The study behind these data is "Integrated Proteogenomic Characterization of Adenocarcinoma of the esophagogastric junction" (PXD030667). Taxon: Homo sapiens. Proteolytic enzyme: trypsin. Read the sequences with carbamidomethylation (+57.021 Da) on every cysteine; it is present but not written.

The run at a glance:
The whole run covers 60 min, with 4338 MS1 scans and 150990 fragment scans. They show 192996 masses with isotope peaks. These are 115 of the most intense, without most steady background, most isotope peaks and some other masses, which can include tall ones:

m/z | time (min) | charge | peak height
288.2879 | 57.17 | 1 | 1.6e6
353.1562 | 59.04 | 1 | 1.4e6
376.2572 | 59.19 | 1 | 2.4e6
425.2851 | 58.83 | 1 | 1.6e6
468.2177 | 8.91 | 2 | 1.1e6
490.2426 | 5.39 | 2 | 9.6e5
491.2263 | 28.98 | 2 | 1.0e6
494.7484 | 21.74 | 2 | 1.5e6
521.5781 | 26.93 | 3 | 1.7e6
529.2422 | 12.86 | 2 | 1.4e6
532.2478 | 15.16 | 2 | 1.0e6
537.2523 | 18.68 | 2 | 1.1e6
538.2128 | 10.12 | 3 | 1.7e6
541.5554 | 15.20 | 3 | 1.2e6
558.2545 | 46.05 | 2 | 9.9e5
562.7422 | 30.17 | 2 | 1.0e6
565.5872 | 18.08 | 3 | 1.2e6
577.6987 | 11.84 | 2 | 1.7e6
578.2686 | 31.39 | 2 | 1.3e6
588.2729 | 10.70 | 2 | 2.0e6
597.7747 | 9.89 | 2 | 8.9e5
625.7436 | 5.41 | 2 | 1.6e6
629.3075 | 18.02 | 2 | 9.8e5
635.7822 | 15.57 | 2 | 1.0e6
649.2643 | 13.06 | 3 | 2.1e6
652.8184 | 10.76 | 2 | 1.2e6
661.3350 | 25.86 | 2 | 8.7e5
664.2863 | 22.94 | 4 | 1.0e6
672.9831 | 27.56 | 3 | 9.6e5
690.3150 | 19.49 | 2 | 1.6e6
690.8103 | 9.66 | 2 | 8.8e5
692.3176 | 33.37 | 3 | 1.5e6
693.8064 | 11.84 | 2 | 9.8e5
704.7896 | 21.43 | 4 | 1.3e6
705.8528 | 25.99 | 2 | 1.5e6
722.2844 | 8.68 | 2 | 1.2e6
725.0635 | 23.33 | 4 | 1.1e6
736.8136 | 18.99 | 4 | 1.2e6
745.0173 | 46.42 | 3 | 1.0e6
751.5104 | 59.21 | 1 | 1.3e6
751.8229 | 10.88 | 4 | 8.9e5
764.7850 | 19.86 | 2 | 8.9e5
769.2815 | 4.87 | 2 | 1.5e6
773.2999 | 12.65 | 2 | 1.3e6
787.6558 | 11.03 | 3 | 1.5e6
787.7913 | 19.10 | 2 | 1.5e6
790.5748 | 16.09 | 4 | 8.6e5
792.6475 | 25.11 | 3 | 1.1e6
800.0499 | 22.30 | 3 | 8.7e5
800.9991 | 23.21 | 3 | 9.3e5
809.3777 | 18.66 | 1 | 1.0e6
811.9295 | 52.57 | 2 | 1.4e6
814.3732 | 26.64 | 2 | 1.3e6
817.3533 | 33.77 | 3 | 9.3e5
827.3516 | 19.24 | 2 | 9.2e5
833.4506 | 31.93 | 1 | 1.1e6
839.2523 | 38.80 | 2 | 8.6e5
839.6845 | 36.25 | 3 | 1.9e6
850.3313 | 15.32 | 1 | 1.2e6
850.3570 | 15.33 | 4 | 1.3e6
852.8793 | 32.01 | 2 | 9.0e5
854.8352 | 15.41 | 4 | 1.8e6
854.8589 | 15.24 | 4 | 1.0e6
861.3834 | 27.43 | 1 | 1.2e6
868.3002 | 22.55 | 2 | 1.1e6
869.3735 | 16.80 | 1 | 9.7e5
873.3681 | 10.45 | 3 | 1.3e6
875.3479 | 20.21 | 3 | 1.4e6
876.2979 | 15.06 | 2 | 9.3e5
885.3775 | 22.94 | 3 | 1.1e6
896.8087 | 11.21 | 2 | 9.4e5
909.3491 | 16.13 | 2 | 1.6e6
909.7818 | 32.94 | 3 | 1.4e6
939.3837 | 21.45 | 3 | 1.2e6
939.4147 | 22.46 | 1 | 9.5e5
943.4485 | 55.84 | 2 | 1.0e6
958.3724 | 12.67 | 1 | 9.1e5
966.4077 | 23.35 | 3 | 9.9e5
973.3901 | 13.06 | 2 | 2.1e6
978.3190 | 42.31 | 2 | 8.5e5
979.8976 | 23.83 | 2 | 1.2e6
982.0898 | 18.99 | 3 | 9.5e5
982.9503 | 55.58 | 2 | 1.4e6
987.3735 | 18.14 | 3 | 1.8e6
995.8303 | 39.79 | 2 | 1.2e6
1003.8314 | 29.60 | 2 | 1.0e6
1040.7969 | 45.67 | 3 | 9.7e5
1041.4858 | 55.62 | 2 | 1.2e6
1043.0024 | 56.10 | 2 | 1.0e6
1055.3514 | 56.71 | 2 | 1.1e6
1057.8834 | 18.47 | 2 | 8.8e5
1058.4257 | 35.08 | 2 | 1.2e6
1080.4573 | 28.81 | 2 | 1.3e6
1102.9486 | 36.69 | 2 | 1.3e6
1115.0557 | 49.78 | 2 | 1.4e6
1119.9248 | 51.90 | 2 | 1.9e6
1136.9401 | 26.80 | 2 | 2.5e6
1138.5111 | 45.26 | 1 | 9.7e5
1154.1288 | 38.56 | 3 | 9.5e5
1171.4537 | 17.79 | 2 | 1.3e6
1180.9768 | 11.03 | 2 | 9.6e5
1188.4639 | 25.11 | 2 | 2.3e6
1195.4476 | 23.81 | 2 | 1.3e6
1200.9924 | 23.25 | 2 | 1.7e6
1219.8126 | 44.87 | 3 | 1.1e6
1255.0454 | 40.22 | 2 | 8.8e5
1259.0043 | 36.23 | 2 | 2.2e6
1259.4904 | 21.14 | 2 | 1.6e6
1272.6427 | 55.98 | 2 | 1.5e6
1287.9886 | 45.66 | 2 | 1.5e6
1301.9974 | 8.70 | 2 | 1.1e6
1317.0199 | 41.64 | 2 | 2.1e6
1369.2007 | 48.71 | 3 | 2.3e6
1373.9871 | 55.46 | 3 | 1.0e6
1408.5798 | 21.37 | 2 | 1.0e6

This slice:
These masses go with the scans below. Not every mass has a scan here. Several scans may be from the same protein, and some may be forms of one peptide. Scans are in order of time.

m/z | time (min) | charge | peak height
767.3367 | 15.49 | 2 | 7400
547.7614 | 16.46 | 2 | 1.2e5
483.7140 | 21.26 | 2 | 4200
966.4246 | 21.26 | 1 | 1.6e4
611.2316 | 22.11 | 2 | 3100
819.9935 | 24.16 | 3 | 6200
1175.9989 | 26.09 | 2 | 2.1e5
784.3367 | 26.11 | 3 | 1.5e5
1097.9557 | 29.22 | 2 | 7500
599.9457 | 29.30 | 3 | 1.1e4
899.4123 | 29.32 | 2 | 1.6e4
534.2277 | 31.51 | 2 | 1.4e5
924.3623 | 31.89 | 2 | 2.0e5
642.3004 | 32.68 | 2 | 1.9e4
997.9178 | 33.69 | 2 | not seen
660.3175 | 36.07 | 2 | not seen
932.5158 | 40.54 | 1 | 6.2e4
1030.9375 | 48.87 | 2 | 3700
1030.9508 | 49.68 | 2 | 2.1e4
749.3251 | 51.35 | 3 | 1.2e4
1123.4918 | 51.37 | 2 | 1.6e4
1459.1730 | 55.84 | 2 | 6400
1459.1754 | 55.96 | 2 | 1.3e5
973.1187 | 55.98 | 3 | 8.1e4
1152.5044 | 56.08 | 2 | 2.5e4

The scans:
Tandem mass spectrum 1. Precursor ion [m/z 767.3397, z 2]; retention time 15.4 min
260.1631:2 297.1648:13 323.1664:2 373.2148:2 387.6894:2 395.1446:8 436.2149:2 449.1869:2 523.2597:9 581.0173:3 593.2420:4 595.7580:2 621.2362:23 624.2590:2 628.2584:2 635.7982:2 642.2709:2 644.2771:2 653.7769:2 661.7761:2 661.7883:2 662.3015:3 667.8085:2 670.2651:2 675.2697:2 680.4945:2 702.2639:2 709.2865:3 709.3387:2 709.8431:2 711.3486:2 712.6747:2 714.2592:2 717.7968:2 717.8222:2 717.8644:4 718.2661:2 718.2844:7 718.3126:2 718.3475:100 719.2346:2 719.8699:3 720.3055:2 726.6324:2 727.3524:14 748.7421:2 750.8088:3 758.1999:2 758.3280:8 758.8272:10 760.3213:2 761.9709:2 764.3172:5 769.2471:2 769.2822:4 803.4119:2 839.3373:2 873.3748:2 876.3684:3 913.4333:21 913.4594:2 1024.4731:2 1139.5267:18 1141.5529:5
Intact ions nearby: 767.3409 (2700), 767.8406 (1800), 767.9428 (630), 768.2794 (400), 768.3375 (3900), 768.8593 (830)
Assigned peaks: 297.16 -> b(3)-H3PO4 | 395.14 -> b(3) | 436.21 -> y(4) | 523.26 -> b(5)-H3PO4 | 593.24 -> b(11) 2+ | 621.24 -> b(5) | 628.26 -> b(12)-NH3 2+ | 653.78 -> y(12) 2+ | 662.30 -> y(6) | 718.28 -> b(6) | 718.35 -> precursor-H3PO4 2+ | 758.33 -> precursor-H2O 2+ | 758.83 -> precursor-NH3 2+ | 913.43 -> y(9) | 1024.47 -> y(10)-H2O | 1139.53 -> y(11)
Potential peptides:
1) RAS[+79.9663]PEPPGPESSSR (99%)
Source protein: 182 kDa tankyrase-1-binding protein (TNKS1BP1, Q9C0C2)

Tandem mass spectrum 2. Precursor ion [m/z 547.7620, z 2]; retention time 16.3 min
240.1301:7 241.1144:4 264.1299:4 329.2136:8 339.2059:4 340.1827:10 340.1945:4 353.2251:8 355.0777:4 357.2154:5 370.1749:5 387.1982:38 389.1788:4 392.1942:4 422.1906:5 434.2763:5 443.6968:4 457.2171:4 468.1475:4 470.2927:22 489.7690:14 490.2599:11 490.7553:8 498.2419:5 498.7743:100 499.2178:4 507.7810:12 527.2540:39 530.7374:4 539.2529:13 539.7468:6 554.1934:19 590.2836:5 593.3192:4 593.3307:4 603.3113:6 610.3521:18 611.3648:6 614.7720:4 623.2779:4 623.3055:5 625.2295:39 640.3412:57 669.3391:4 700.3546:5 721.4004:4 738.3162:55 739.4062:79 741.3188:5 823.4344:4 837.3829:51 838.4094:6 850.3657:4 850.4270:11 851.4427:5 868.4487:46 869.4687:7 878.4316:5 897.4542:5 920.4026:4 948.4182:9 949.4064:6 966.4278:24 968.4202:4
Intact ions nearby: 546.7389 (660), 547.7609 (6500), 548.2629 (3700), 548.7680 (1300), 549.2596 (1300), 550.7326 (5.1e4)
Assigned peaks: 240.13 -> b(2)-H2O | 241.11 -> b(2)-NH3 | 264.13 -> y(5)-H3PO4 2+ | 329.21 -> a(3) | 339.21 -> b(3)-H2O | 340.18 -> b(3)-NH3 | 357.22 -> b(3) | 370.17 -> y(3)-NH3 | 387.20 -> y(3) | 470.29 -> b(4) | 498.77 -> precursor-H3PO4 2+ | 527.25 -> y(5)-H3PO4 | 539.25 -> precursor-NH3 2+ | 554.19 -> y(4) | 610.35 -> b(6)-H3PO4 | 625.23 -> y(5) | 640.34 -> y(6)-H3PO4 | 738.32 -> y(6) | 739.41 -> y(7)-H3PO4 | 837.38 -> y(7) | 868.45 -> y(8)-H3PO4 | 920.40 -> b(8) | 948.42 -> y(8)-H2O | 949.41 -> y(8)-NH3 | 966.43 -> y(8)
Potential peptides:
1) KEVLAS[+79.9663]PDR (99%)
Source protein: 182 kDa tankyrase-1-binding protein (TNKS1BP1, Q9C0C2)

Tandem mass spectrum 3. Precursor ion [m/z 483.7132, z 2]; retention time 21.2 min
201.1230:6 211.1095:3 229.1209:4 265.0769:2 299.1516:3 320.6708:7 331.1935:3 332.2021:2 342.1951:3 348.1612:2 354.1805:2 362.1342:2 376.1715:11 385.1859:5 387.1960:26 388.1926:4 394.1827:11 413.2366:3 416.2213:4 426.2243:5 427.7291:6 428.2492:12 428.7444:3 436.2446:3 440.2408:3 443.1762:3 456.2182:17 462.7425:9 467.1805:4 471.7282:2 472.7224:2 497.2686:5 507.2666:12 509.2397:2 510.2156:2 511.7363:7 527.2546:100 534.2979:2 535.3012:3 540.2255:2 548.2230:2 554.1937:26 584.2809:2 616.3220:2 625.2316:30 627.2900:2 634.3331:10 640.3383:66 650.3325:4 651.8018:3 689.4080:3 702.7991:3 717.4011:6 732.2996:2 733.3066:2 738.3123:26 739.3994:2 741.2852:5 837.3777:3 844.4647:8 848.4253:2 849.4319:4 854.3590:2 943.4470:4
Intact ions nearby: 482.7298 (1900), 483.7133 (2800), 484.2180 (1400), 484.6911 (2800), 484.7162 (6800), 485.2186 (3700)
Relative to scan 2, this peptide measures about 128.10 Da lighter. The peaks in common include scan 2's y(3), y(4), y(5), y(6) and y(7).
Assigned peaks: 201.12 -> a(2) | 320.67 -> y(6)-H3PO4 2+ | 387.20 -> y(3) | 413.24 -> b(4) | 456.22 -> y(4)-H3PO4 | 527.25 -> y(5)-H3PO4 | 554.19 -> y(4) | 625.23 -> y(5) | 640.34 -> y(6)-H3PO4 | 738.31 -> y(6) | 739.40 -> y(7)-H3PO4 | 837.38 -> y(7)
Potential peptides:
1) EVLAS[+79.9663]PDR (99%)
Source protein: 182 kDa tankyrase-1-binding protein (TNKS1BP1, Q9C0C2)

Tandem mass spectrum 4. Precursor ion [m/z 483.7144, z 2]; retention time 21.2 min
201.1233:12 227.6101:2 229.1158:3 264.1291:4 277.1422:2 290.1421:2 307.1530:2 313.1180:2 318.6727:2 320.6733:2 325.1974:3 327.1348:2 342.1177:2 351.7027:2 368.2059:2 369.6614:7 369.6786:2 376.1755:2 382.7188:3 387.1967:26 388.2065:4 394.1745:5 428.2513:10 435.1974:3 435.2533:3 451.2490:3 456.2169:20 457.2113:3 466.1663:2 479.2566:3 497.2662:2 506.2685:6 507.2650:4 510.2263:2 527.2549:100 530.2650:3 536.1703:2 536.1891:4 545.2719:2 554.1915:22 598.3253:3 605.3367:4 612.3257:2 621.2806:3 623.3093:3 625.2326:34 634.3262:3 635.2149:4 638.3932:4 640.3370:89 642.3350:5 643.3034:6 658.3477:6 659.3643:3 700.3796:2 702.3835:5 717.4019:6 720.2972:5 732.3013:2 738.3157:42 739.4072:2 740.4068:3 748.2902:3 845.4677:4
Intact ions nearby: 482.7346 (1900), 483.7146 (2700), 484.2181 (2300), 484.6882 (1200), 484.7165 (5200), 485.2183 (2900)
The same precursor as scan 3 and at about the same time. The peaks in common include scan 3's y(3), y(4), y(5) and y(6).
Assigned peaks: 201.12 -> a(2) | 229.12 -> b(2) | 264.13 -> y(5)-H3PO4 2+ | 290.14 -> y(2) | 313.12 -> y(5) 2+ | 320.67 -> y(6)-H3PO4 2+ | 369.66 -> y(6) 2+ | 387.20 -> y(3) | 456.22 -> y(4)-H3PO4 | 527.25 -> y(5)-H3PO4 | 536.19 -> y(4)-H2O | 554.19 -> y(4) | 625.23 -> y(5) | 640.34 -> y(6)-H3PO4 | 720.30 -> y(6)-H2O | 738.32 -> y(6) | 739.41 -> y(7)-H3PO4
Potential peptides:
1) EVLAS[+79.9663]PDR (99%)
Source protein: 182 kDa tankyrase-1-binding protein (TNKS1BP1, Q9C0C2)

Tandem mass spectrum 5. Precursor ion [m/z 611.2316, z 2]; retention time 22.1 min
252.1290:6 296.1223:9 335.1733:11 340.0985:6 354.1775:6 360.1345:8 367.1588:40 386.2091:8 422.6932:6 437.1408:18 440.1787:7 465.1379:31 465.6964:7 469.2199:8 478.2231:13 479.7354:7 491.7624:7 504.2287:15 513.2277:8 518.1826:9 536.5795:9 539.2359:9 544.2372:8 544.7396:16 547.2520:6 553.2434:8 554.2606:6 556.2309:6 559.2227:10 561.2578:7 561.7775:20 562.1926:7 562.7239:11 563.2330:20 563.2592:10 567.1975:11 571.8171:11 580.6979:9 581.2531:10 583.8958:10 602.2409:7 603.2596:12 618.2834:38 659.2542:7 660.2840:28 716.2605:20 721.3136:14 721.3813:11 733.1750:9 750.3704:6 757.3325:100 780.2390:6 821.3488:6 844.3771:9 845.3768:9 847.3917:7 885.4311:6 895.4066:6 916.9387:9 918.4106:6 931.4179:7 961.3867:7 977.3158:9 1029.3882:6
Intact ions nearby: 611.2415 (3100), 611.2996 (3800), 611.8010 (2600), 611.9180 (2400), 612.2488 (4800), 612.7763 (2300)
Assigned peaks: 367.16 -> b(4)-H3PO4 | 437.14 -> a(4) | 465.14 -> b(4) | 561.26 -> b(6)-H3PO4 | 562.19 -> b(5) | 563.23 -> y(6) | 602.24 -> precursor-H2O 2+ | 618.28 -> b(7)-H3PO4 | 659.25 -> b(6) | 660.28 -> y(7) | 716.26 -> b(7) | 757.33 -> y(8) | 844.38 -> b(9)-H3PO4 | 931.42 -> b(10)-H3PO4 | 1029.39 -> b(10)
Potential peptides:
1) AS[+79.9663]PEPPGPESSS (99%)
Source protein: 182 kDa tankyrase-1-binding protein (TNKS1BP1, Q9C0C2)

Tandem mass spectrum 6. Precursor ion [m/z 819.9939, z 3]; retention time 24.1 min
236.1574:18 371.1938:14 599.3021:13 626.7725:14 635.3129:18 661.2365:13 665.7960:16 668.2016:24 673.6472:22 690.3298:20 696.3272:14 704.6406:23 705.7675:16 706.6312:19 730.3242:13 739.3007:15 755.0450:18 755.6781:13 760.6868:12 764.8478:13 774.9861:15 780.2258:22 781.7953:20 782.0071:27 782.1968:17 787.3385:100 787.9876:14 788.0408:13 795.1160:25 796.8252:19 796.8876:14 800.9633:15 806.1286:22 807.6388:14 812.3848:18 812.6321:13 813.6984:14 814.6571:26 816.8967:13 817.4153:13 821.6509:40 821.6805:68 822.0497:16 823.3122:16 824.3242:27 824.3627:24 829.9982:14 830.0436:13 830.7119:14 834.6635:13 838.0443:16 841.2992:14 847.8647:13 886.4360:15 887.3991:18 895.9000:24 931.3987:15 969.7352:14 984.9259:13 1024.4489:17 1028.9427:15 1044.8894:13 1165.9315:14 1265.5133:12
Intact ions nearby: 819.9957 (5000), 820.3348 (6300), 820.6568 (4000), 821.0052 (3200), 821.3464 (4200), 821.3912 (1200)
Assigned peaks: 668.20 -> b(5) | 787.34 -> precursor-H3PO4 3+ | 887.40 -> y(15)-NH3 2+ | 895.90 -> y(15) 2+ | 1024.45 -> y(17) 2+
Potential peptides:
1) GWS[+79.9663]QEGPVKS[+79.9663]PAECREEHSK (45%)
2) GWS[+79.9663]QEGPVKSPAECREEHS[+79.9663]K (10%)
Localization is not certain.
Source protein: 182 kDa tankyrase-1-binding protein (TNKS1BP1, Q9C0C2), if the peptide is right

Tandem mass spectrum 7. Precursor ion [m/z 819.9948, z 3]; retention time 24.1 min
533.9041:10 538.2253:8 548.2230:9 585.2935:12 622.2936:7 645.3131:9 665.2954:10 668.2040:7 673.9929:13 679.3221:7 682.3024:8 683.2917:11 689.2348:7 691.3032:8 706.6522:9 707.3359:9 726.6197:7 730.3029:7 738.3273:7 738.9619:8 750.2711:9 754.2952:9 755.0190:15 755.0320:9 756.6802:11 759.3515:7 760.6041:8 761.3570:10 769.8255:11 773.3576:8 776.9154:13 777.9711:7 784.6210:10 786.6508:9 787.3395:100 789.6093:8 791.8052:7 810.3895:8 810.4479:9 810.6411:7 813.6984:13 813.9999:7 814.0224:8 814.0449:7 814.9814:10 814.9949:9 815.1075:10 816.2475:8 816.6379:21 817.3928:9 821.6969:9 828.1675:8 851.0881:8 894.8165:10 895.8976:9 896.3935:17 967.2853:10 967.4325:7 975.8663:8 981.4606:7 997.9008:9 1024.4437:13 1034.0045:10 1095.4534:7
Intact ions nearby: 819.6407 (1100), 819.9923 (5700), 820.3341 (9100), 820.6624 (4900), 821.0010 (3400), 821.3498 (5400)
Assigned peaks: 668.20 -> b(5) | 787.34 -> precursor-H3PO4 3+ | 814.00 -> precursor-H2O 3+ | 895.90 -> y(15) 2+ | 896.39 -> y(15) 2+ isotope | 1024.44 -> y(17) 2+
Potential peptides:
1) GWS[+79.9663]QEGPVKS[+79.9663]PAECREEHSK (40%)
2) GWS[+79.9663]QEGPVKSPAECREEHS[+79.9663]K (15%)
Localization is not certain.
Source protein: 182 kDa tankyrase-1-binding protein (TNKS1BP1, Q9C0C2), if the peptide is right

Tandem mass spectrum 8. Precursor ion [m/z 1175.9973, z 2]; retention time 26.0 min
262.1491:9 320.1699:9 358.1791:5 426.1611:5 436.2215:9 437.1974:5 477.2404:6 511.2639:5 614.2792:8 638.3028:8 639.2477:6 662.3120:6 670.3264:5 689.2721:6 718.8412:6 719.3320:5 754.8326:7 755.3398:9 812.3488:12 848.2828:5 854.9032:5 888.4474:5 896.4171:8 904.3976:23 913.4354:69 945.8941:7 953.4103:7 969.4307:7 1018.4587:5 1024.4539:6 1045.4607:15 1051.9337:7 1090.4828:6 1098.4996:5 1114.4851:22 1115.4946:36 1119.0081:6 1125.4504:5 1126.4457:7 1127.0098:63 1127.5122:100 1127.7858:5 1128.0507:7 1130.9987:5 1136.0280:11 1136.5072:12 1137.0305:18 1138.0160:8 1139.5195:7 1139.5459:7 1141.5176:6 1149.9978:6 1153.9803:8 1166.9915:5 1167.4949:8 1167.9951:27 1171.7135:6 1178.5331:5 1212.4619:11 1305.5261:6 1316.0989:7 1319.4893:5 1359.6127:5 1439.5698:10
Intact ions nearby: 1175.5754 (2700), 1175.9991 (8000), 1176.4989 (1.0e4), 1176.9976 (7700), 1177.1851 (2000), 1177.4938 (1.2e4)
Against scan 1, the neutral mass is about 817.32 Da heavier. Shared peaks include scan 1's y(4), y(6), y(9) and y(11). Shifted by that mass: scan 1's b(3) to 1212.46 (b(10) here).
Assigned peaks: 262.15 -> y(2) | 436.22 -> y(4) | 662.31 -> y(6) | 719.33 -> y(7) | 854.90 -> y(16)-H3PO4 2+ | 896.42 -> y(9)-NH3 | 913.44 -> y(9) | 1024.45 -> y(10)-H2O | 1045.46 -> b(9) | 1051.93 -> y(19)-H2O 2+ | 1114.49 -> b(10)-H3PO4 | 1127.01 -> precursor-H3PO4 2+ | 1127.51 -> precursor-H3PO4 2+ isotope | 1139.55 -> y(11) | 1166.99 -> precursor-H2O 2+ | 1167.49 -> precursor-NH3 2+ | 1212.46 -> b(10)
Potential peptides:
1) TEAQDLCRAS[+79.9663]PEPPGPESSSR (85%)
Source protein: 182 kDa tankyrase-1-binding protein (TNKS1BP1, Q9C0C2)

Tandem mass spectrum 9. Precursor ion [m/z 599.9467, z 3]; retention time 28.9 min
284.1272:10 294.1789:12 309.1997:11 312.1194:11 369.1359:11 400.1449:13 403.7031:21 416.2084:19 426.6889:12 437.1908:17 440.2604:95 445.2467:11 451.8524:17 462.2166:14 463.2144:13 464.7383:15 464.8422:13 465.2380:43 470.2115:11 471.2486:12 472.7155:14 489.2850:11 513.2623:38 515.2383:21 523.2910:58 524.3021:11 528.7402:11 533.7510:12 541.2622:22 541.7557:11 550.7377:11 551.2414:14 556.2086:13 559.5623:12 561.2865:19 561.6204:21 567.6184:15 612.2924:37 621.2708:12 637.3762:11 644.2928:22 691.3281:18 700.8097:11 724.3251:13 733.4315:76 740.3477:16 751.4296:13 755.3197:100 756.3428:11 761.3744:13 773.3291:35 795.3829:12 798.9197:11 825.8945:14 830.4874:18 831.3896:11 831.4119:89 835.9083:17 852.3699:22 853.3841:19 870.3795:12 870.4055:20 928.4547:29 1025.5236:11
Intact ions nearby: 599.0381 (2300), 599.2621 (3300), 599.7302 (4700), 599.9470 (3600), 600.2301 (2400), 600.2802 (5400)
Assigned peaks: 312.12 -> b(3)-H2O | 369.14 -> b(4)-H2O | 416.21 -> y(7) 2+ | 426.69 -> b(8)-H2O 2+ | 440.26 -> y(4) | 464.74 -> y(8) 2+ | 513.26 -> y(9) 2+ | 515.24 -> b(5) | 523.29 -> y(5)-H3PO4 | 621.27 -> y(5) | 644.29 -> b(6) | 733.43 -> y(7)-H3PO4 | 755.32 -> b(7)-H2O | 761.37 -> y(14)-H2O 2+ | 773.33 -> b(7) | 825.89 -> y(15)-H2O 2+ | 830.49 -> y(8)-H3PO4 | 831.41 -> y(7) | 852.37 -> b(8)-H2O | 870.38 -> b(8) | 928.45 -> y(8) | 1025.52 -> y(9)
Potential peptides:
1) EEAGKEEPPPLT[+79.9663]PPAR (90%)
Source protein: 182 kDa tankyrase-1-binding protein (TNKS1BP1, Q9C0C2)

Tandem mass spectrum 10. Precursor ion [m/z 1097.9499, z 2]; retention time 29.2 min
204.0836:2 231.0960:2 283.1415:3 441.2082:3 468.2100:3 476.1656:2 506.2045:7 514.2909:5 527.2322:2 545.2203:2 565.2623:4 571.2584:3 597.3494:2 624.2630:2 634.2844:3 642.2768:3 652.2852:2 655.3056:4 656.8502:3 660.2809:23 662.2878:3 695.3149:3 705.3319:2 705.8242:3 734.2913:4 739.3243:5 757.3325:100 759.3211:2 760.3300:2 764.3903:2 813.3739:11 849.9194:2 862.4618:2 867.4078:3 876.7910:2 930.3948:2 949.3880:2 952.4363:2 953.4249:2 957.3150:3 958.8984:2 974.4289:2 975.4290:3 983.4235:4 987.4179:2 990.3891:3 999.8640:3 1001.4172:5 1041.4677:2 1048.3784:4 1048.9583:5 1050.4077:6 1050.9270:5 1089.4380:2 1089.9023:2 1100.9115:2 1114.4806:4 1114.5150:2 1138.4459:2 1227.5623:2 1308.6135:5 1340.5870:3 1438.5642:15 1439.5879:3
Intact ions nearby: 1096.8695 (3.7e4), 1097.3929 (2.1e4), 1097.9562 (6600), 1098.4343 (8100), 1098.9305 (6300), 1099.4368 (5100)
Relative to scan 5, the neutral mass is about 973.44 Da heavier. Shared peaks include that scan's y(7) and y(8). Moved by the same mass: that scan's b(4) to 1438.56 (b(12) here).
Assigned peaks: 231.10 -> b(2) | 506.20 -> y(5) | 545.22 -> b(5) | 565.26 -> internal PPGPES | 642.28 -> y(7)-H2O | 660.28 -> y(7) | 739.32 -> y(8)-H2O | 757.33 -> y(8) | 949.39 -> b(17)-H2O 2+ | 974.43 -> b(8) | 975.43 -> b(8) isotope | 983.42 -> y(10) | 1048.96 -> precursor-H3PO4 2+ | 1089.44 -> precursor-NH3 2+ | 1114.48 -> b(10)-H3PO4 | 1340.59 -> b(12)-H3PO4 | 1438.56 -> b(12)
Potential peptides:
1) TEAQDLCRAS[+79.9663]PEPPGPESSS (90%)
Source protein: 182 kDa tankyrase-1-binding protein (TNKS1BP1, Q9C0C2)

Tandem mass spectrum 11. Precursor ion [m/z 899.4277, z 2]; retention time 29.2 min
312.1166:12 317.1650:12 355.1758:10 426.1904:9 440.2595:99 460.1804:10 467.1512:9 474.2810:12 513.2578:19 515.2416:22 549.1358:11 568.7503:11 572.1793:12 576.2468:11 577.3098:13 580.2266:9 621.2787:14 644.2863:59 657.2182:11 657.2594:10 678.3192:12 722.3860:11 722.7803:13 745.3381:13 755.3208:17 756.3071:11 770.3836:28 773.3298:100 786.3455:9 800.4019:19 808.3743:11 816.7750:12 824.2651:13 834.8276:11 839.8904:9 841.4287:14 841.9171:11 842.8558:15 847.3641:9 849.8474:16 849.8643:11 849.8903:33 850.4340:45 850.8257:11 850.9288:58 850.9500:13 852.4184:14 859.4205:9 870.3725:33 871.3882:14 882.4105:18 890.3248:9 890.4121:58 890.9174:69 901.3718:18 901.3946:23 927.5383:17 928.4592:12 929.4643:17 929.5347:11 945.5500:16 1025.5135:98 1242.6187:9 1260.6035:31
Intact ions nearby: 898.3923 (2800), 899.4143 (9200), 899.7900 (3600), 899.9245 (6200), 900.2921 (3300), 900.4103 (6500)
The same neutral mass as scan 9, at another charge and at about the same time. Recurring here: scan 9's b(6), b(7), b(8), y(4), y(5), y(8), y(9) and y(9) 2+.
Assigned peaks: 312.12 -> b(3)-H2O | 440.26 -> y(4) | 513.26 -> y(9) 2+ | 515.24 -> b(5) | 621.28 -> y(5) | 644.29 -> b(6) | 745.34 -> a(7) | 755.32 -> b(7)-H2O | 756.31 -> b(7)-NH3 | 770.38 -> y(14) 2+ | 773.33 -> b(7) | 850.43 -> precursor-H3PO4 2+ | 850.93 -> precursor-H3PO4 2+ isotope | 870.37 -> b(8) | 890.41 -> precursor-H2O 2+ | 890.92 -> precursor-NH3 2+ | 927.54 -> y(9)-H3PO4 | 928.46 -> y(8) | 1025.51 -> y(9) | 1260.60 -> b(12)-H3PO4
Potential peptides:
1) EEAGKEEPPPLT[+79.9663]PPAR (90%)
Source protein: 182 kDa tankyrase-1-binding protein (TNKS1BP1, Q9C0C2)

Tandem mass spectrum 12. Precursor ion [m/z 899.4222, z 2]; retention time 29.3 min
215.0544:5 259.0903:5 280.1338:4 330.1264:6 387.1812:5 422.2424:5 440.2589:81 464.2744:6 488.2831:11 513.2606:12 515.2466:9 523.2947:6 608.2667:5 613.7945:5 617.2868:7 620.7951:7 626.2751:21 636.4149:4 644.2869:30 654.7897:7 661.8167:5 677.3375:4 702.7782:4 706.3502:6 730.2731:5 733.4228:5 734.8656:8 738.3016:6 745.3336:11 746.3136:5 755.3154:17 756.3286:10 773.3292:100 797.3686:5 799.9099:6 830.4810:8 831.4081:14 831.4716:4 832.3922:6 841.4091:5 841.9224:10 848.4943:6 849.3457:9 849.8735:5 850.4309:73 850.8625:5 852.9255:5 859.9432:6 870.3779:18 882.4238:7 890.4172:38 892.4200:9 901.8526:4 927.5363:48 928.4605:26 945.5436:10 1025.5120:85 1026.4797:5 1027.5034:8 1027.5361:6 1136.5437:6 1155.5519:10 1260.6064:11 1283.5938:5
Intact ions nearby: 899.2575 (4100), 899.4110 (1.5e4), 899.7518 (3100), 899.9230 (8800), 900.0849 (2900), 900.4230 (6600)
The same precursor as scan 11 and at about the same time. Shared peaks include scan 11's b(5), b(6), b(7), b(8), y(4), y(8), y(9) and y(9) 2+.
Assigned peaks: 259.09 -> b(2) | 330.13 -> b(3) | 440.26 -> y(4) | 464.27 -> y(9)-H3PO4 2+ | 513.26 -> y(9) 2+ | 515.25 -> b(5) | 523.29 -> y(5)-H3PO4 | 626.28 -> b(6)-H2O | 644.29 -> b(6) | 706.35 -> y(12) 2+ | 733.42 -> y(7)-H3PO4 | 734.87 -> y(13) 2+ | 745.33 -> a(7) | 755.32 -> b(7)-H2O | 773.33 -> b(7) | 830.48 -> y(8)-H3PO4 | 831.41 -> y(7) | 850.43 -> precursor-H3PO4 2+ | 870.38 -> b(8) | 890.42 -> precursor-H2O 2+ | 927.54 -> y(9)-H3PO4 | 928.46 -> y(8) | 1025.51 -> y(9) | 1136.54 -> y(10)-H2O | 1260.61 -> b(12)-H3PO4 | 1283.59 -> y(11)
Potential peptides:
1) EEAGKEEPPPLT[+79.9663]PPAR (99%)
Source protein: 182 kDa tankyrase-1-binding protein (TNKS1BP1, Q9C0C2)

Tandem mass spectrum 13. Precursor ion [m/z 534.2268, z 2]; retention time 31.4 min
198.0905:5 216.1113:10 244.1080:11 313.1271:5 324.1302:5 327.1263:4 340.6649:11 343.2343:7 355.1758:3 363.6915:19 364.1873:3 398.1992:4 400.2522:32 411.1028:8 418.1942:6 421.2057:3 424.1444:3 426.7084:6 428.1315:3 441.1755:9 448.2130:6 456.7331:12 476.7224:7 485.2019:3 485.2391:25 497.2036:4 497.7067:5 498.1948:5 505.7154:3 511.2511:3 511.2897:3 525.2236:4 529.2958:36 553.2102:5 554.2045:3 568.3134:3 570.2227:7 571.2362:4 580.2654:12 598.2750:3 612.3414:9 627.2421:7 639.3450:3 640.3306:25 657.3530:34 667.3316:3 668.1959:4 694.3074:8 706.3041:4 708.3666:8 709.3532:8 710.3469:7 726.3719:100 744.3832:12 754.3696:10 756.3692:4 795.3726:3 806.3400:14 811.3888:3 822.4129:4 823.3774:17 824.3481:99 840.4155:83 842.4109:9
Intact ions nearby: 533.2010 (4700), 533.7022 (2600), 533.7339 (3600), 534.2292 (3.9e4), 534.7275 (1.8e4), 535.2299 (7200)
Assigned peaks: 216.11 -> a(2) | 244.11 -> b(2) | 313.13 -> b(3)-H3PO4 | 343.23 -> y(3) | 363.69 -> y(7)-H3PO4 2+ | 400.25 -> y(4) | 411.10 -> b(3) | 456.73 -> y(8)-H3PO4 2+ | 485.24 -> precursor-H3PO4 2+ | 497.20 -> y(8)-NH3 2+ | 505.72 -> y(8) 2+ | 511.29 -> y(5)-H2O | 525.22 -> precursor-H2O 2+ | 529.30 -> y(5) | 570.22 -> b(5)-H3PO4 | 627.24 -> b(6)-H3PO4 | 639.35 -> y(6)-H2O | 640.33 -> y(6)-NH3 | 657.35 -> y(6) | 668.20 -> b(5) | 726.37 -> y(7)-H3PO4 | 806.34 -> y(7)-H2O | 823.38 -> b(8)-H3PO4 | 824.35 -> y(7)
Potential peptides:
1) GWS[+79.9663]QEGPVK (99%)
Source protein: 182 kDa tankyrase-1-binding protein (TNKS1BP1, Q9C0C2)

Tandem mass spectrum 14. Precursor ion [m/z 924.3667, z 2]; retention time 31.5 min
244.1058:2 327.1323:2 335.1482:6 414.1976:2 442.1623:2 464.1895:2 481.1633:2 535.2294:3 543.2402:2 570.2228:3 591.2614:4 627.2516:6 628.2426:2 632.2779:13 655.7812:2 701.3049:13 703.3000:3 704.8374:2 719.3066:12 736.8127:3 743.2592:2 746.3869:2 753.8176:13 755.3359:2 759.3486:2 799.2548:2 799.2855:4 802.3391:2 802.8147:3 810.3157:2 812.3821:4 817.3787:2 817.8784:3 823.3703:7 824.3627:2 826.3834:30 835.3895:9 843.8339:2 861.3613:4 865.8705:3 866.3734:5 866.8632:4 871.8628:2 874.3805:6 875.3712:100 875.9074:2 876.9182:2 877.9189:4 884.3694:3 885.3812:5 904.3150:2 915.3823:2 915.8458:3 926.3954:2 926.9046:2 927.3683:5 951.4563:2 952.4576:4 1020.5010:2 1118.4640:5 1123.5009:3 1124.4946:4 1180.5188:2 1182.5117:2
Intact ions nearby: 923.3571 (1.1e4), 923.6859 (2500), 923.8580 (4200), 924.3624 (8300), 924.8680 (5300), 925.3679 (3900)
Compared with scan 13, this peptide measures about 780.28 Da heavier. Shared peaks include scan 13's b(2). Moved by the same mass: scan 13's y(3) to 1123.50 (y(9) here), y(4) to 1180.52 (y(10) here).
Assigned peaks: 244.11 -> b(2) | 335.15 -> y(2) | 464.19 -> y(3) | 535.23 -> y(4) | 570.22 -> b(5)-H3PO4 | 627.25 -> b(6)-H3PO4 | 632.28 -> y(5) | 701.30 -> y(6)-H3PO4 | 719.31 -> y(12) 2+ | 753.82 -> y(13)-H3PO4 2+ | 799.29 -> y(6) | 802.81 -> y(13) 2+ | 823.37 -> b(8)-H3PO4 | 875.37 -> precursor-H3PO4 2+ | 904.32 -> b(8)-NH3 | 915.85 -> precursor-NH3 2+ | 927.37 -> y(7) | 951.46 -> b(9)-H3PO4 | 1118.46 -> b(10)-H3PO4 | 1123.50 -> y(9) | 1124.49 -> y(9) isotope | 1180.52 -> y(10)
Potential peptides:
1) GWS[+79.9663]QEGPVKS[+79.9663]PAECR (99%)
Source protein: 182 kDa tankyrase-1-binding protein (TNKS1BP1, Q9C0C2)

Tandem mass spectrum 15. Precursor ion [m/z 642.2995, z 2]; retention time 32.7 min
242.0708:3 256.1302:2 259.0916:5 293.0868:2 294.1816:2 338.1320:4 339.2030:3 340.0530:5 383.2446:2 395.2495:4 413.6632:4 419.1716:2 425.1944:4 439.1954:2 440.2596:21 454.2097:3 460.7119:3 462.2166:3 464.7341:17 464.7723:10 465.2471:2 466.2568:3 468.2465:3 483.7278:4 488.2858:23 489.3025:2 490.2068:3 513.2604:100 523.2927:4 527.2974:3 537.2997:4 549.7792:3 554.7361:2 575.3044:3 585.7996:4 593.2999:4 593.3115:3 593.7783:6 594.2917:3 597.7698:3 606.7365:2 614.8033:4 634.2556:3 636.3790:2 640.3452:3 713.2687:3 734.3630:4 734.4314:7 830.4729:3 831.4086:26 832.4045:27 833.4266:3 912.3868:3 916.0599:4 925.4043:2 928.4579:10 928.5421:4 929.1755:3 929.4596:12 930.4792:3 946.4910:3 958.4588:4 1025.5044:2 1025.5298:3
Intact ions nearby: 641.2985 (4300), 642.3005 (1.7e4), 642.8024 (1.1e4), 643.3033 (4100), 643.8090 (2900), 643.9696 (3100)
Compared with scan 9, the neutral mass is about 514.23 Da lighter. The peaks in common include scan 9's y(4), y(7), y(8), y(8) 2+ and y(9) 2+. Shifted by that mass: scan 9's b(7) to 259.09 (b(2) here).
Assigned peaks: 259.09 -> b(2) | 338.13 -> b(3)-H2O | 440.26 -> y(4) | 464.73 -> y(8) 2+ | 513.26 -> y(9) 2+ | 523.29 -> y(5)-H3PO4 | 593.31 -> precursor-H3PO4 2+ | 636.38 -> y(6)-H3PO4 | 734.36 -> y(6) | 831.41 -> y(7) | 832.40 -> y(7) isotope | 928.46 -> y(8)
Potential peptides:
1) EEPPPLT[+79.9663]PPAR (99%)
Source protein: 182 kDa tankyrase-1-binding protein (TNKS1BP1, Q9C0C2)

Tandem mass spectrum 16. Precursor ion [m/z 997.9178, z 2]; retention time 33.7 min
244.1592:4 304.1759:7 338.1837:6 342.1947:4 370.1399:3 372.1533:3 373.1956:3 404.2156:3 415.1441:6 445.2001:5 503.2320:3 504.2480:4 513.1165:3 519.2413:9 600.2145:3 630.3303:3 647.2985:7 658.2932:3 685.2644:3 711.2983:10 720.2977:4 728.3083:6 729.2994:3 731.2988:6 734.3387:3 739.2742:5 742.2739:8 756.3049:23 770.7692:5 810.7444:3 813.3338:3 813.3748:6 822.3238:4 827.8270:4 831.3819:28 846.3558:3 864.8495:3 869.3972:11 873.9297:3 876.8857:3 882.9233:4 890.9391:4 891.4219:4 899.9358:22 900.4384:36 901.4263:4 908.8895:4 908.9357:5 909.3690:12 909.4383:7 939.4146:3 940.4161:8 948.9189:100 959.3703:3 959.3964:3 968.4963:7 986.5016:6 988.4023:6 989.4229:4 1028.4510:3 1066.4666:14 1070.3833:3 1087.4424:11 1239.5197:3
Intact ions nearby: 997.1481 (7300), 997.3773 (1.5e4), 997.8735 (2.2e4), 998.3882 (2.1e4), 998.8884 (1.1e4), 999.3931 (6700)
Assigned peaks: 304.18 -> b(2) | 372.15 -> internal QDQ | 373.20 -> b(3)-H3PO4 | 404.22 -> y(3) | 519.24 -> y(4) | 600.21 -> b(4) | 647.30 -> y(5) | 728.31 -> a(6) | 734.34 -> y(6) | 739.27 -> b(6)-NH3 | 756.30 -> b(6) | 813.37 -> y(7)-H2O | 831.38 -> y(7) | 869.40 -> b(7) | 948.92 -> precursor-H3PO4 2+ | 1028.45 -> y(9)-H3PO4 | 1066.47 -> b(9)-H3PO4 | 1239.52 -> y(10)
Potential peptides:
1) RFS[+79.9663]EGVLQS[+79.9663]PSQDQEK (98%)
Source protein: 182 kDa tankyrase-1-binding protein (TNKS1BP1, Q9C0C2)

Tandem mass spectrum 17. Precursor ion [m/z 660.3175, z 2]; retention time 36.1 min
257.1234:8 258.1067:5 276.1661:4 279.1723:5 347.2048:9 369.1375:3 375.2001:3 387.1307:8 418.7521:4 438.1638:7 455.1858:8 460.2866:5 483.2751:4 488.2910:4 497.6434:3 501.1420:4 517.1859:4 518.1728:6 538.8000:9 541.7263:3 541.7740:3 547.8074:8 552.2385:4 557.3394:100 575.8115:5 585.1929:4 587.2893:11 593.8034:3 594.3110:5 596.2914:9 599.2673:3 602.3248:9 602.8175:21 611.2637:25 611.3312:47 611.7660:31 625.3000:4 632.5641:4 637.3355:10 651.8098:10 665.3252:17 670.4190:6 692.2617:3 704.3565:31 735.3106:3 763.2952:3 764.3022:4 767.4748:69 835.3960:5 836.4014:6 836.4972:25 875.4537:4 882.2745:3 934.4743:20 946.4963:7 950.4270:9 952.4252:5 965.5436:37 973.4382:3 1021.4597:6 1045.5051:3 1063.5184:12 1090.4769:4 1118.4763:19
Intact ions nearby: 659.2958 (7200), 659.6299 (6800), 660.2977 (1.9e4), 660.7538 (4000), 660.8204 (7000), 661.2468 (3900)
Assigned peaks: 257.12 -> b(3) | 258.11 -> internal QE | 276.17 -> y(2) | 347.20 -> y(3) | 369.14 -> b(4)-NH3 | 418.75 -> y(8)-H3PO4 2+ | 455.19 -> b(5)-H3PO4 | 460.29 -> y(4) | 483.28 -> y(9)-H3PO4 2+ | 552.24 -> b(6)-H3PO4 | 557.34 -> y(5) | 575.81 -> y(11)-H3PO4 2+ | 587.29 -> y(10)-H2O 2+ | 596.29 -> y(10) 2+ | 611.33 -> precursor-H3PO4 2+ | 651.81 -> precursor-NH3 2+ | 665.33 -> b(7)-H3PO4 | 670.42 -> y(6) | 735.31 -> a(7) | 763.30 -> b(7) | 767.47 -> y(7) | 836.50 -> y(8)-H3PO4 | 875.45 -> b(9)-H3PO4 | 934.47 -> y(8) | 946.50 -> b(10)-H3PO4 | 965.54 -> y(9)-H3PO4 | 973.44 -> b(9) | 1045.51 -> y(9)-H2O | 1063.52 -> y(9)
Potential peptides:
1) AGQES[+79.9663]PLPLATR (99%)
Source protein: 182 kDa tankyrase-1-binding protein (TNKS1BP1, Q9C0C2)

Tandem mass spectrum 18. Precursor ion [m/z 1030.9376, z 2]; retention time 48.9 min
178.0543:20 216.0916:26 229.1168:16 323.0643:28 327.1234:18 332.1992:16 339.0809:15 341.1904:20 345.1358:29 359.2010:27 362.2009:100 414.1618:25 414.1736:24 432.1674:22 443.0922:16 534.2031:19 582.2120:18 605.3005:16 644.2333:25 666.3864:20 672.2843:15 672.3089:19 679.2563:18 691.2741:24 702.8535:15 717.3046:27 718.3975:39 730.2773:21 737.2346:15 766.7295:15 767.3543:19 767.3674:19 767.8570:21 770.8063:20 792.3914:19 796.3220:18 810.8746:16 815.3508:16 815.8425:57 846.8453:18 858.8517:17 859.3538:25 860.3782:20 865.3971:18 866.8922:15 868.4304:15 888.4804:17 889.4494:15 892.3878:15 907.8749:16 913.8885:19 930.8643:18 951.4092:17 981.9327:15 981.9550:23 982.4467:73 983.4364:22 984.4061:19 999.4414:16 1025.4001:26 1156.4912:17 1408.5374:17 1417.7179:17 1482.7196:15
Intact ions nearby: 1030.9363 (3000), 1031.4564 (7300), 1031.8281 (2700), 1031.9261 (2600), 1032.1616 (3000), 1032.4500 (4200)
Assigned peaks: 327.12 -> b(3)-H2O | 345.14 -> b(3) | 362.20 -> y(3) | 414.16 -> b(4)-H2O | 432.17 -> b(4) | 605.30 -> y(5) | 717.30 -> b(7) | 718.40 -> y(6) | 815.35 -> y(14) 2+ | 858.85 -> y(15) 2+ | 859.35 -> y(15) 2+ isotope | 888.48 -> y(8) | 913.89 -> y(16)-H2O 2+ | 981.96 -> precursor-H3PO4 2+
Potential peptides:
1) DTQSPSTCS[+79.9663]EGLLGWSQK (50%)
2) DTQSPST[+79.9663]CSEGLLGWSQK (20%)
3) DTQSPS[+79.9663]TCSEGLLGWSQK (15%)
Localization is not certain.
Source protein: 182 kDa tankyrase-1-binding protein (TNKS1BP1, Q9C0C2)

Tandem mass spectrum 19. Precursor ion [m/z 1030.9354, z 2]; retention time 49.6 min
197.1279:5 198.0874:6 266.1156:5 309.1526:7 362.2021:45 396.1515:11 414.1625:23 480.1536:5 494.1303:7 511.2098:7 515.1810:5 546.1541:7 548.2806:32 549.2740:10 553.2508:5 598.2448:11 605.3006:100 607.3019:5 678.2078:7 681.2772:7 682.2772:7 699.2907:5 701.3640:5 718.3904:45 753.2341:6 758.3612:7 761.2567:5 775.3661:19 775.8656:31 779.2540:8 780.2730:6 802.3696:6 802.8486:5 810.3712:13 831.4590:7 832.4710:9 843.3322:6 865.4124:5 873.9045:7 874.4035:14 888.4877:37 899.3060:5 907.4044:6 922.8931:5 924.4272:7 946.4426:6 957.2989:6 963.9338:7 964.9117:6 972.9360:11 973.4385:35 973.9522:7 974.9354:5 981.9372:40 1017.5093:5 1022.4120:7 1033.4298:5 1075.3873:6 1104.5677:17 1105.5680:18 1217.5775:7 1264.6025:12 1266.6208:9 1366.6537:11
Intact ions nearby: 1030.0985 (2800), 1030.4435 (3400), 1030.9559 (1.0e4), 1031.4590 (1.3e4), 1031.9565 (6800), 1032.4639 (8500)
Assigned peaks: 362.20 -> y(3) | 414.16 -> b(4)-H3PO4 | 494.13 -> b(4)-H2O | 511.21 -> b(5)-H3PO4 | 548.28 -> y(4) | 598.24 -> b(6)-H3PO4 | 605.30 -> y(5) | 678.21 -> b(6)-H2O | 699.29 -> b(7)-H3PO4 | 701.36 -> y(6)-NH3 | 718.39 -> y(6) | 775.37 -> y(14) 2+ | 775.87 -> y(14) 2+ isotope | 779.25 -> b(7)-H2O | 831.46 -> y(7) | 873.90 -> y(16)-H3PO4 2+ | 874.40 -> y(16)-H3PO4 2+ isotope | 888.49 -> y(8) | 922.89 -> y(16) 2+ | 924.43 -> y(17)-H3PO4 2+ | 957.30 -> b(8) | 964.91 -> y(17)-NH3 2+ | 981.94 -> precursor-H3PO4 2+ | 1022.41 -> precursor-NH3 2+ | 1075.39 -> b(10)-H3PO4 | 1104.57 -> y(10) | 1105.57 -> y(10) isotope | 1264.60 -> y(11)
Potential peptides:
1) DTQS[+79.9663]PSTCSEGLLGWSQK (99%)
Source protein: 182 kDa tankyrase-1-binding protein (TNKS1BP1, Q9C0C2)

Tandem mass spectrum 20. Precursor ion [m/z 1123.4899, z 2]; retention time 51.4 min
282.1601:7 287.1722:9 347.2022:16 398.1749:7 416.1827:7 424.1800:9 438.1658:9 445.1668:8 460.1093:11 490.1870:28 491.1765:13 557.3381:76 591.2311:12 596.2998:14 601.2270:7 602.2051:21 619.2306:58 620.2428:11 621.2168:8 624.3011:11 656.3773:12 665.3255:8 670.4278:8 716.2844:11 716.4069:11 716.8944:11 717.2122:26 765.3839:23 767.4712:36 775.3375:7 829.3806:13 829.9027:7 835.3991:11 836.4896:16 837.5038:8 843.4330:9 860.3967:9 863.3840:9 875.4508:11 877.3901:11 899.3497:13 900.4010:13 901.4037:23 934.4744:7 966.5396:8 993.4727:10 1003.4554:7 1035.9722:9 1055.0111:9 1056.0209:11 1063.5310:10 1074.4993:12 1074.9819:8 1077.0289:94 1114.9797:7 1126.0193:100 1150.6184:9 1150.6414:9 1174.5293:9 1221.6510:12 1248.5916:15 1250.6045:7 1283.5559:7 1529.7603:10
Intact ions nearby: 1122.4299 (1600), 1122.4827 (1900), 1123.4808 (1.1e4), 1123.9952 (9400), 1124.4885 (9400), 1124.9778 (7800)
Against scan 17, the neutral mass is about 926.34 Da heavier. The peaks in common include scan 17's y(3), y(5), y(6), y(7), y(8), y(9) and y(10) 2+.
Assigned peaks: 347.20 -> y(3) | 460.11 -> b(3) | 490.19 -> b(4)-H3PO4 | 557.34 -> y(5) | 596.30 -> y(10) 2+ | 619.23 -> b(5)-H3PO4 | 670.43 -> y(6) | 716.28 -> b(6)-H3PO4 | 716.41 -> y(14)-H3PO4 2+ | 717.21 -> b(5) | 765.38 -> y(14) 2+ | 767.47 -> y(7) | 829.38 -> b(7)-H3PO4 | 829.90 -> y(15) 2+ | 836.49 -> y(8)-H3PO4 | 900.40 -> b(8)-H3PO4 | 934.47 -> y(8) | 1063.53 -> y(9) | 1074.50 -> precursor-H3PO4 2+ | 1114.98 -> precursor-NH3 2+ | 1150.62 -> y(11)-H3PO4 | 1174.53 -> y(10)-NH3 | 1221.65 -> y(12)-H3PO4 | 1248.59 -> y(11) | 1529.76 -> y(14)
Potential peptides:
1) YES[+79.9663]QEPLAGQES[+79.9663]PLPLATR (99%)
Source protein: 182 kDa tankyrase-1-binding protein (TNKS1BP1, Q9C0C2)

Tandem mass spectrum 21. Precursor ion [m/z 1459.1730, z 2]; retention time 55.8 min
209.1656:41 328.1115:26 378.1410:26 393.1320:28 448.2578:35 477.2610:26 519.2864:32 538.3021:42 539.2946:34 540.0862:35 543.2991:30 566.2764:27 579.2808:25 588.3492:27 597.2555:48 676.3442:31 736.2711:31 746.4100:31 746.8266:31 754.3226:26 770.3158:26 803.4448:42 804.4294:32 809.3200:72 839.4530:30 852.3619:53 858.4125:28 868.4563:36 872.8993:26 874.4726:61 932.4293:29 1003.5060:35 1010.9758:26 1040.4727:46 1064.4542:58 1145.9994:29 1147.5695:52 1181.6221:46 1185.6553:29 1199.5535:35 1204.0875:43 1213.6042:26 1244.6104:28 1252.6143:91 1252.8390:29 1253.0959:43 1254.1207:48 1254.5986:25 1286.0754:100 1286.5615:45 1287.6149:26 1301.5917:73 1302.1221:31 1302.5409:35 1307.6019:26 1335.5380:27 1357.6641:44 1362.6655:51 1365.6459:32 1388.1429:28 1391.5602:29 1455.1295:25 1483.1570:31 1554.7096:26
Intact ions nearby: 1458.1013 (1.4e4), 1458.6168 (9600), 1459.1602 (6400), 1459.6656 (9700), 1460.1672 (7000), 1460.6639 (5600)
Assigned peaks: 448.26 -> y(4) | 519.29 -> y(5) | 746.41 -> y(7) | 803.44 -> y(8) | 874.47 -> y(9) | 1003.51 -> y(10) | 1204.09 -> y(25)-H3PO4 2+ | 1252.61 -> y(26)-H3PO4 2+ | 1253.10 -> y(25) 2+ | 1301.59 -> y(26) 2+
Potential peptides:
1) LDSPPPSPITEAS[+79.9663]EAAEAAEAGNLAVSSR (45%)
2) LDSPPPS[+79.9663]PITEASEAAEAAEAGNLAVSSR (35%)
3) LDSPPPSPIT[+79.9663]EASEAAEAAEAGNLAVSSR (5%)
Localization is not certain.
Source protein: 182 kDa tankyrase-1-binding protein (TNKS1BP1, Q9C0C2)

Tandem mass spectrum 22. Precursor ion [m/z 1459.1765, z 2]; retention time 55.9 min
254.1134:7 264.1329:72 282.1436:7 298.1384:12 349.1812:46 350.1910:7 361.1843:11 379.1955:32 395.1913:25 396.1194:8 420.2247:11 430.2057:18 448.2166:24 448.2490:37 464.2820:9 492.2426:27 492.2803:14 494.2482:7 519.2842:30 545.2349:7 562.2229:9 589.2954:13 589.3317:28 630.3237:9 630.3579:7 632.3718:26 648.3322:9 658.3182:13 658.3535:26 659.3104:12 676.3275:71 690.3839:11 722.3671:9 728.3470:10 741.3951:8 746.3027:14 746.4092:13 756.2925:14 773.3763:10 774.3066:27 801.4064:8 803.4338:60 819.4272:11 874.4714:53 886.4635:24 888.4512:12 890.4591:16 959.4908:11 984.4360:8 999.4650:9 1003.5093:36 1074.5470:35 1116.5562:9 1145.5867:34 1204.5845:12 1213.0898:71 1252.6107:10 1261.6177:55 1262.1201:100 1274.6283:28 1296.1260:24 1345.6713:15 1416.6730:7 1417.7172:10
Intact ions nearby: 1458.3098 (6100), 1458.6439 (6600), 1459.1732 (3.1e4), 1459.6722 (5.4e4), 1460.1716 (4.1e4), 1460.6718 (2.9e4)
Assigned peaks: 264.13 -> internal PPS-H2O | 282.14 -> internal PPS | 298.14 -> b(3)-H3PO4 | 349.18 -> y(3) | 379.20 -> internal PPPS | 395.19 -> b(4)-H3PO4 | 396.12 -> b(3) | 448.25 -> y(4) | 492.24 -> b(5)-H3PO4 | 492.28 -> internal PPSPI | 519.28 -> y(5) | 589.30 -> b(6)-H3PO4 | 589.33 -> internal PPPSPI | 632.37 -> y(6) | 676.33 -> b(7)-H3PO4 | 746.41 -> y(7) | 756.29 -> b(7)-H2O | 773.38 -> y(16) 2+ | 774.31 -> b(7) | 803.43 -> y(8) | 874.47 -> y(9) | 886.46 -> b(9)-H3PO4 | 984.44 -> b(9) | 1003.51 -> y(10) | 1074.55 -> y(11) | 1116.56 -> b(11)-H3PO4 | 1145.59 -> y(12) | 1204.58 -> y(25)-NH3 2+ | 1213.09 -> y(25) 2+ | 1252.61 -> y(26)-H2O 2+ | 1261.62 -> y(26) 2+ | 1262.12 -> y(26) 2+ isotope | 1274.63 -> y(13) | 1296.13 -> y(27)-H3PO4 2+ | 1345.67 -> y(14)
Potential peptides:
1) LDS[+79.9663]PPPSPITEASEAAEAAEAGNLAVSSR (95%)
Source protein: 182 kDa tankyrase-1-binding protein (TNKS1BP1, Q9C0C2)

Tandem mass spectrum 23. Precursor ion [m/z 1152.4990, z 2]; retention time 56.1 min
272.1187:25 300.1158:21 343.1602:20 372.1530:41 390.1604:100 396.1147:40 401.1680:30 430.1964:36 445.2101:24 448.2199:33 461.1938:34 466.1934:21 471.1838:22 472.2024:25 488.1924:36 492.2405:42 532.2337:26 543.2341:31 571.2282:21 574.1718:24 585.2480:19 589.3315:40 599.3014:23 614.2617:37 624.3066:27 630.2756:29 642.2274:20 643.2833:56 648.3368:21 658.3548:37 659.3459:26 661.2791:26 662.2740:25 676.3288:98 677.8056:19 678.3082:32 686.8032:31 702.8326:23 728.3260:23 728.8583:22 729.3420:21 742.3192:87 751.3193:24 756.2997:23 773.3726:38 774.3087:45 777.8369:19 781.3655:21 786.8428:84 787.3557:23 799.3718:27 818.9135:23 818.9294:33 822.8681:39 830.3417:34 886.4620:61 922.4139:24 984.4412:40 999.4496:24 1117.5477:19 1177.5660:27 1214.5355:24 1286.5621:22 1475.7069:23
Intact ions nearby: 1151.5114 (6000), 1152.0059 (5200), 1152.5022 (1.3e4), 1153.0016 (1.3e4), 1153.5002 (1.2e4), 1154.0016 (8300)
Compared with scan 22, the neutral mass is about 613.36 Da lighter. Shared peaks include scan 22's b(3), b(7) and b(9). Shifted by that mass: that scan's y(10) to 390.16 (y(4) here), y(11) to 461.19 (y(5) here), y(12) to 532.23 (y(6) here), y(13) to 661.28 (y(7) here).
Assigned peaks: 343.16 -> internal AAEA | 372.15 -> y(4)-H2O | 390.16 -> y(4) | 396.11 -> b(3) | 401.17 -> internal EAAE | 461.19 -> y(5) | 492.24 -> b(5)-H3PO4 | 532.23 -> y(6) | 589.33 -> internal PPPSPI | 599.30 -> internal PITEAS | 661.28 -> y(7) | 676.33 -> b(7)-H3PO4 | 756.30 -> b(7)-H2O | 773.37 -> b(8)-H3PO4 | 774.31 -> b(7) | 886.46 -> b(9)-H3PO4 | 984.44 -> b(9) | 1214.54 -> b(11)
Potential peptides:
1) LDS[+79.9663]PPPSPITEASEAAEAAEAGN (85%)
Source protein: 182 kDa tankyrase-1-binding protein (TNKS1BP1, Q9C0C2)

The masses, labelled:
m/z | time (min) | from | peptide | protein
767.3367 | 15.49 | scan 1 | RAS[+79.9663]PEPPGPESSSR | TNKS1BP1
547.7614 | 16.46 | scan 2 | KEVLAS[+79.9663]PDR | TNKS1BP1
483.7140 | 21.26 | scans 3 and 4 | EVLAS[+79.9663]PDR | TNKS1BP1
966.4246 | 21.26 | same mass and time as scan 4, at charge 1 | EVLAS[+79.9663]PDR | TNKS1BP1
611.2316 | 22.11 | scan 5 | AS[+79.9663]PEPPGPESSS | TNKS1BP1
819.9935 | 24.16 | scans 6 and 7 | GWS[+79.9663]QEGPVKS[+79.9663]PAECREEHSK (only a guess) | TNKS1BP1, if the peptide is right
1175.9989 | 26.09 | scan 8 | TEAQDLCRAS[+79.9663]PEPPGPESSSR | TNKS1BP1
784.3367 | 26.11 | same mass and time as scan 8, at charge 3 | TEAQDLCRAS[+79.9663]PEPPGPESSSR | TNKS1BP1
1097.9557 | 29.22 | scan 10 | TEAQDLCRAS[+79.9663]PEPPGPESSS | TNKS1BP1
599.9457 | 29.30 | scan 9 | EEAGKEEPPPLT[+79.9663]PPAR | TNKS1BP1
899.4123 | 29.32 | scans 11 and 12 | EEAGKEEPPPLT[+79.9663]PPAR | TNKS1BP1
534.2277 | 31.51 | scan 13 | GWS[+79.9663]QEGPVK | TNKS1BP1
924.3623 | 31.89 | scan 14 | GWS[+79.9663]QEGPVKS[+79.9663]PAECR | TNKS1BP1
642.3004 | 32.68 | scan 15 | EEPPPLT[+79.9663]PPAR | TNKS1BP1
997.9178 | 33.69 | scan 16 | RFS[+79.9663]EGVLQS[+79.9663]PSQDQEK | TNKS1BP1
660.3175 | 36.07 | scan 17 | AGQES[+79.9663]PLPLATR | TNKS1BP1
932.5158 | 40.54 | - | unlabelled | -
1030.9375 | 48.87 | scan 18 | DTQSPSTCS[+79.9663]EGLLGWSQK (site uncertain) | TNKS1BP1
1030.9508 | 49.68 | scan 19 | DTQS[+79.9663]PSTCSEGLLGWSQK | TNKS1BP1
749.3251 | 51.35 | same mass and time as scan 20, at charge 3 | YES[+79.9663]QEPLAGQES[+79.9663]PLPLATR | TNKS1BP1
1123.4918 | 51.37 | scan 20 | YES[+79.9663]QEPLAGQES[+79.9663]PLPLATR | TNKS1BP1
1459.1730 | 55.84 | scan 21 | LDSPPPSPITEAS[+79.9663]EAAEAAEAGNLAVSSR (site uncertain) | TNKS1BP1
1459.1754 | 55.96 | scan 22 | LDS[+79.9663]PPPSPITEASEAAEAAEAGNLAVSSR | TNKS1BP1
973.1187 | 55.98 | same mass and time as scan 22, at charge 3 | LDS[+79.9663]PPPSPITEASEAAEAAEAGNLAVSSR | TNKS1BP1
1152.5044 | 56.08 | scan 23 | LDS[+79.9663]PPPSPITEASEAAEAAEAGN | TNKS1BP1

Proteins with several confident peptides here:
- Scans 1, 2, 3, 4, 5, 8, 9, 10, 11, 12, 13, 14, 15, 16, 17, 18, 19, 20, 21, 22 and 23: 16 peptides of 182 kDa tankyrase-1-binding protein (TNKS1BP1, Q9C0C2). These scans cover residues 120-135, 173-181, 219-233, 427-442, 492-520, 590-608, 663-683 and 709-726 of its 1729 residues. Scans 6 and 7 may belong here too.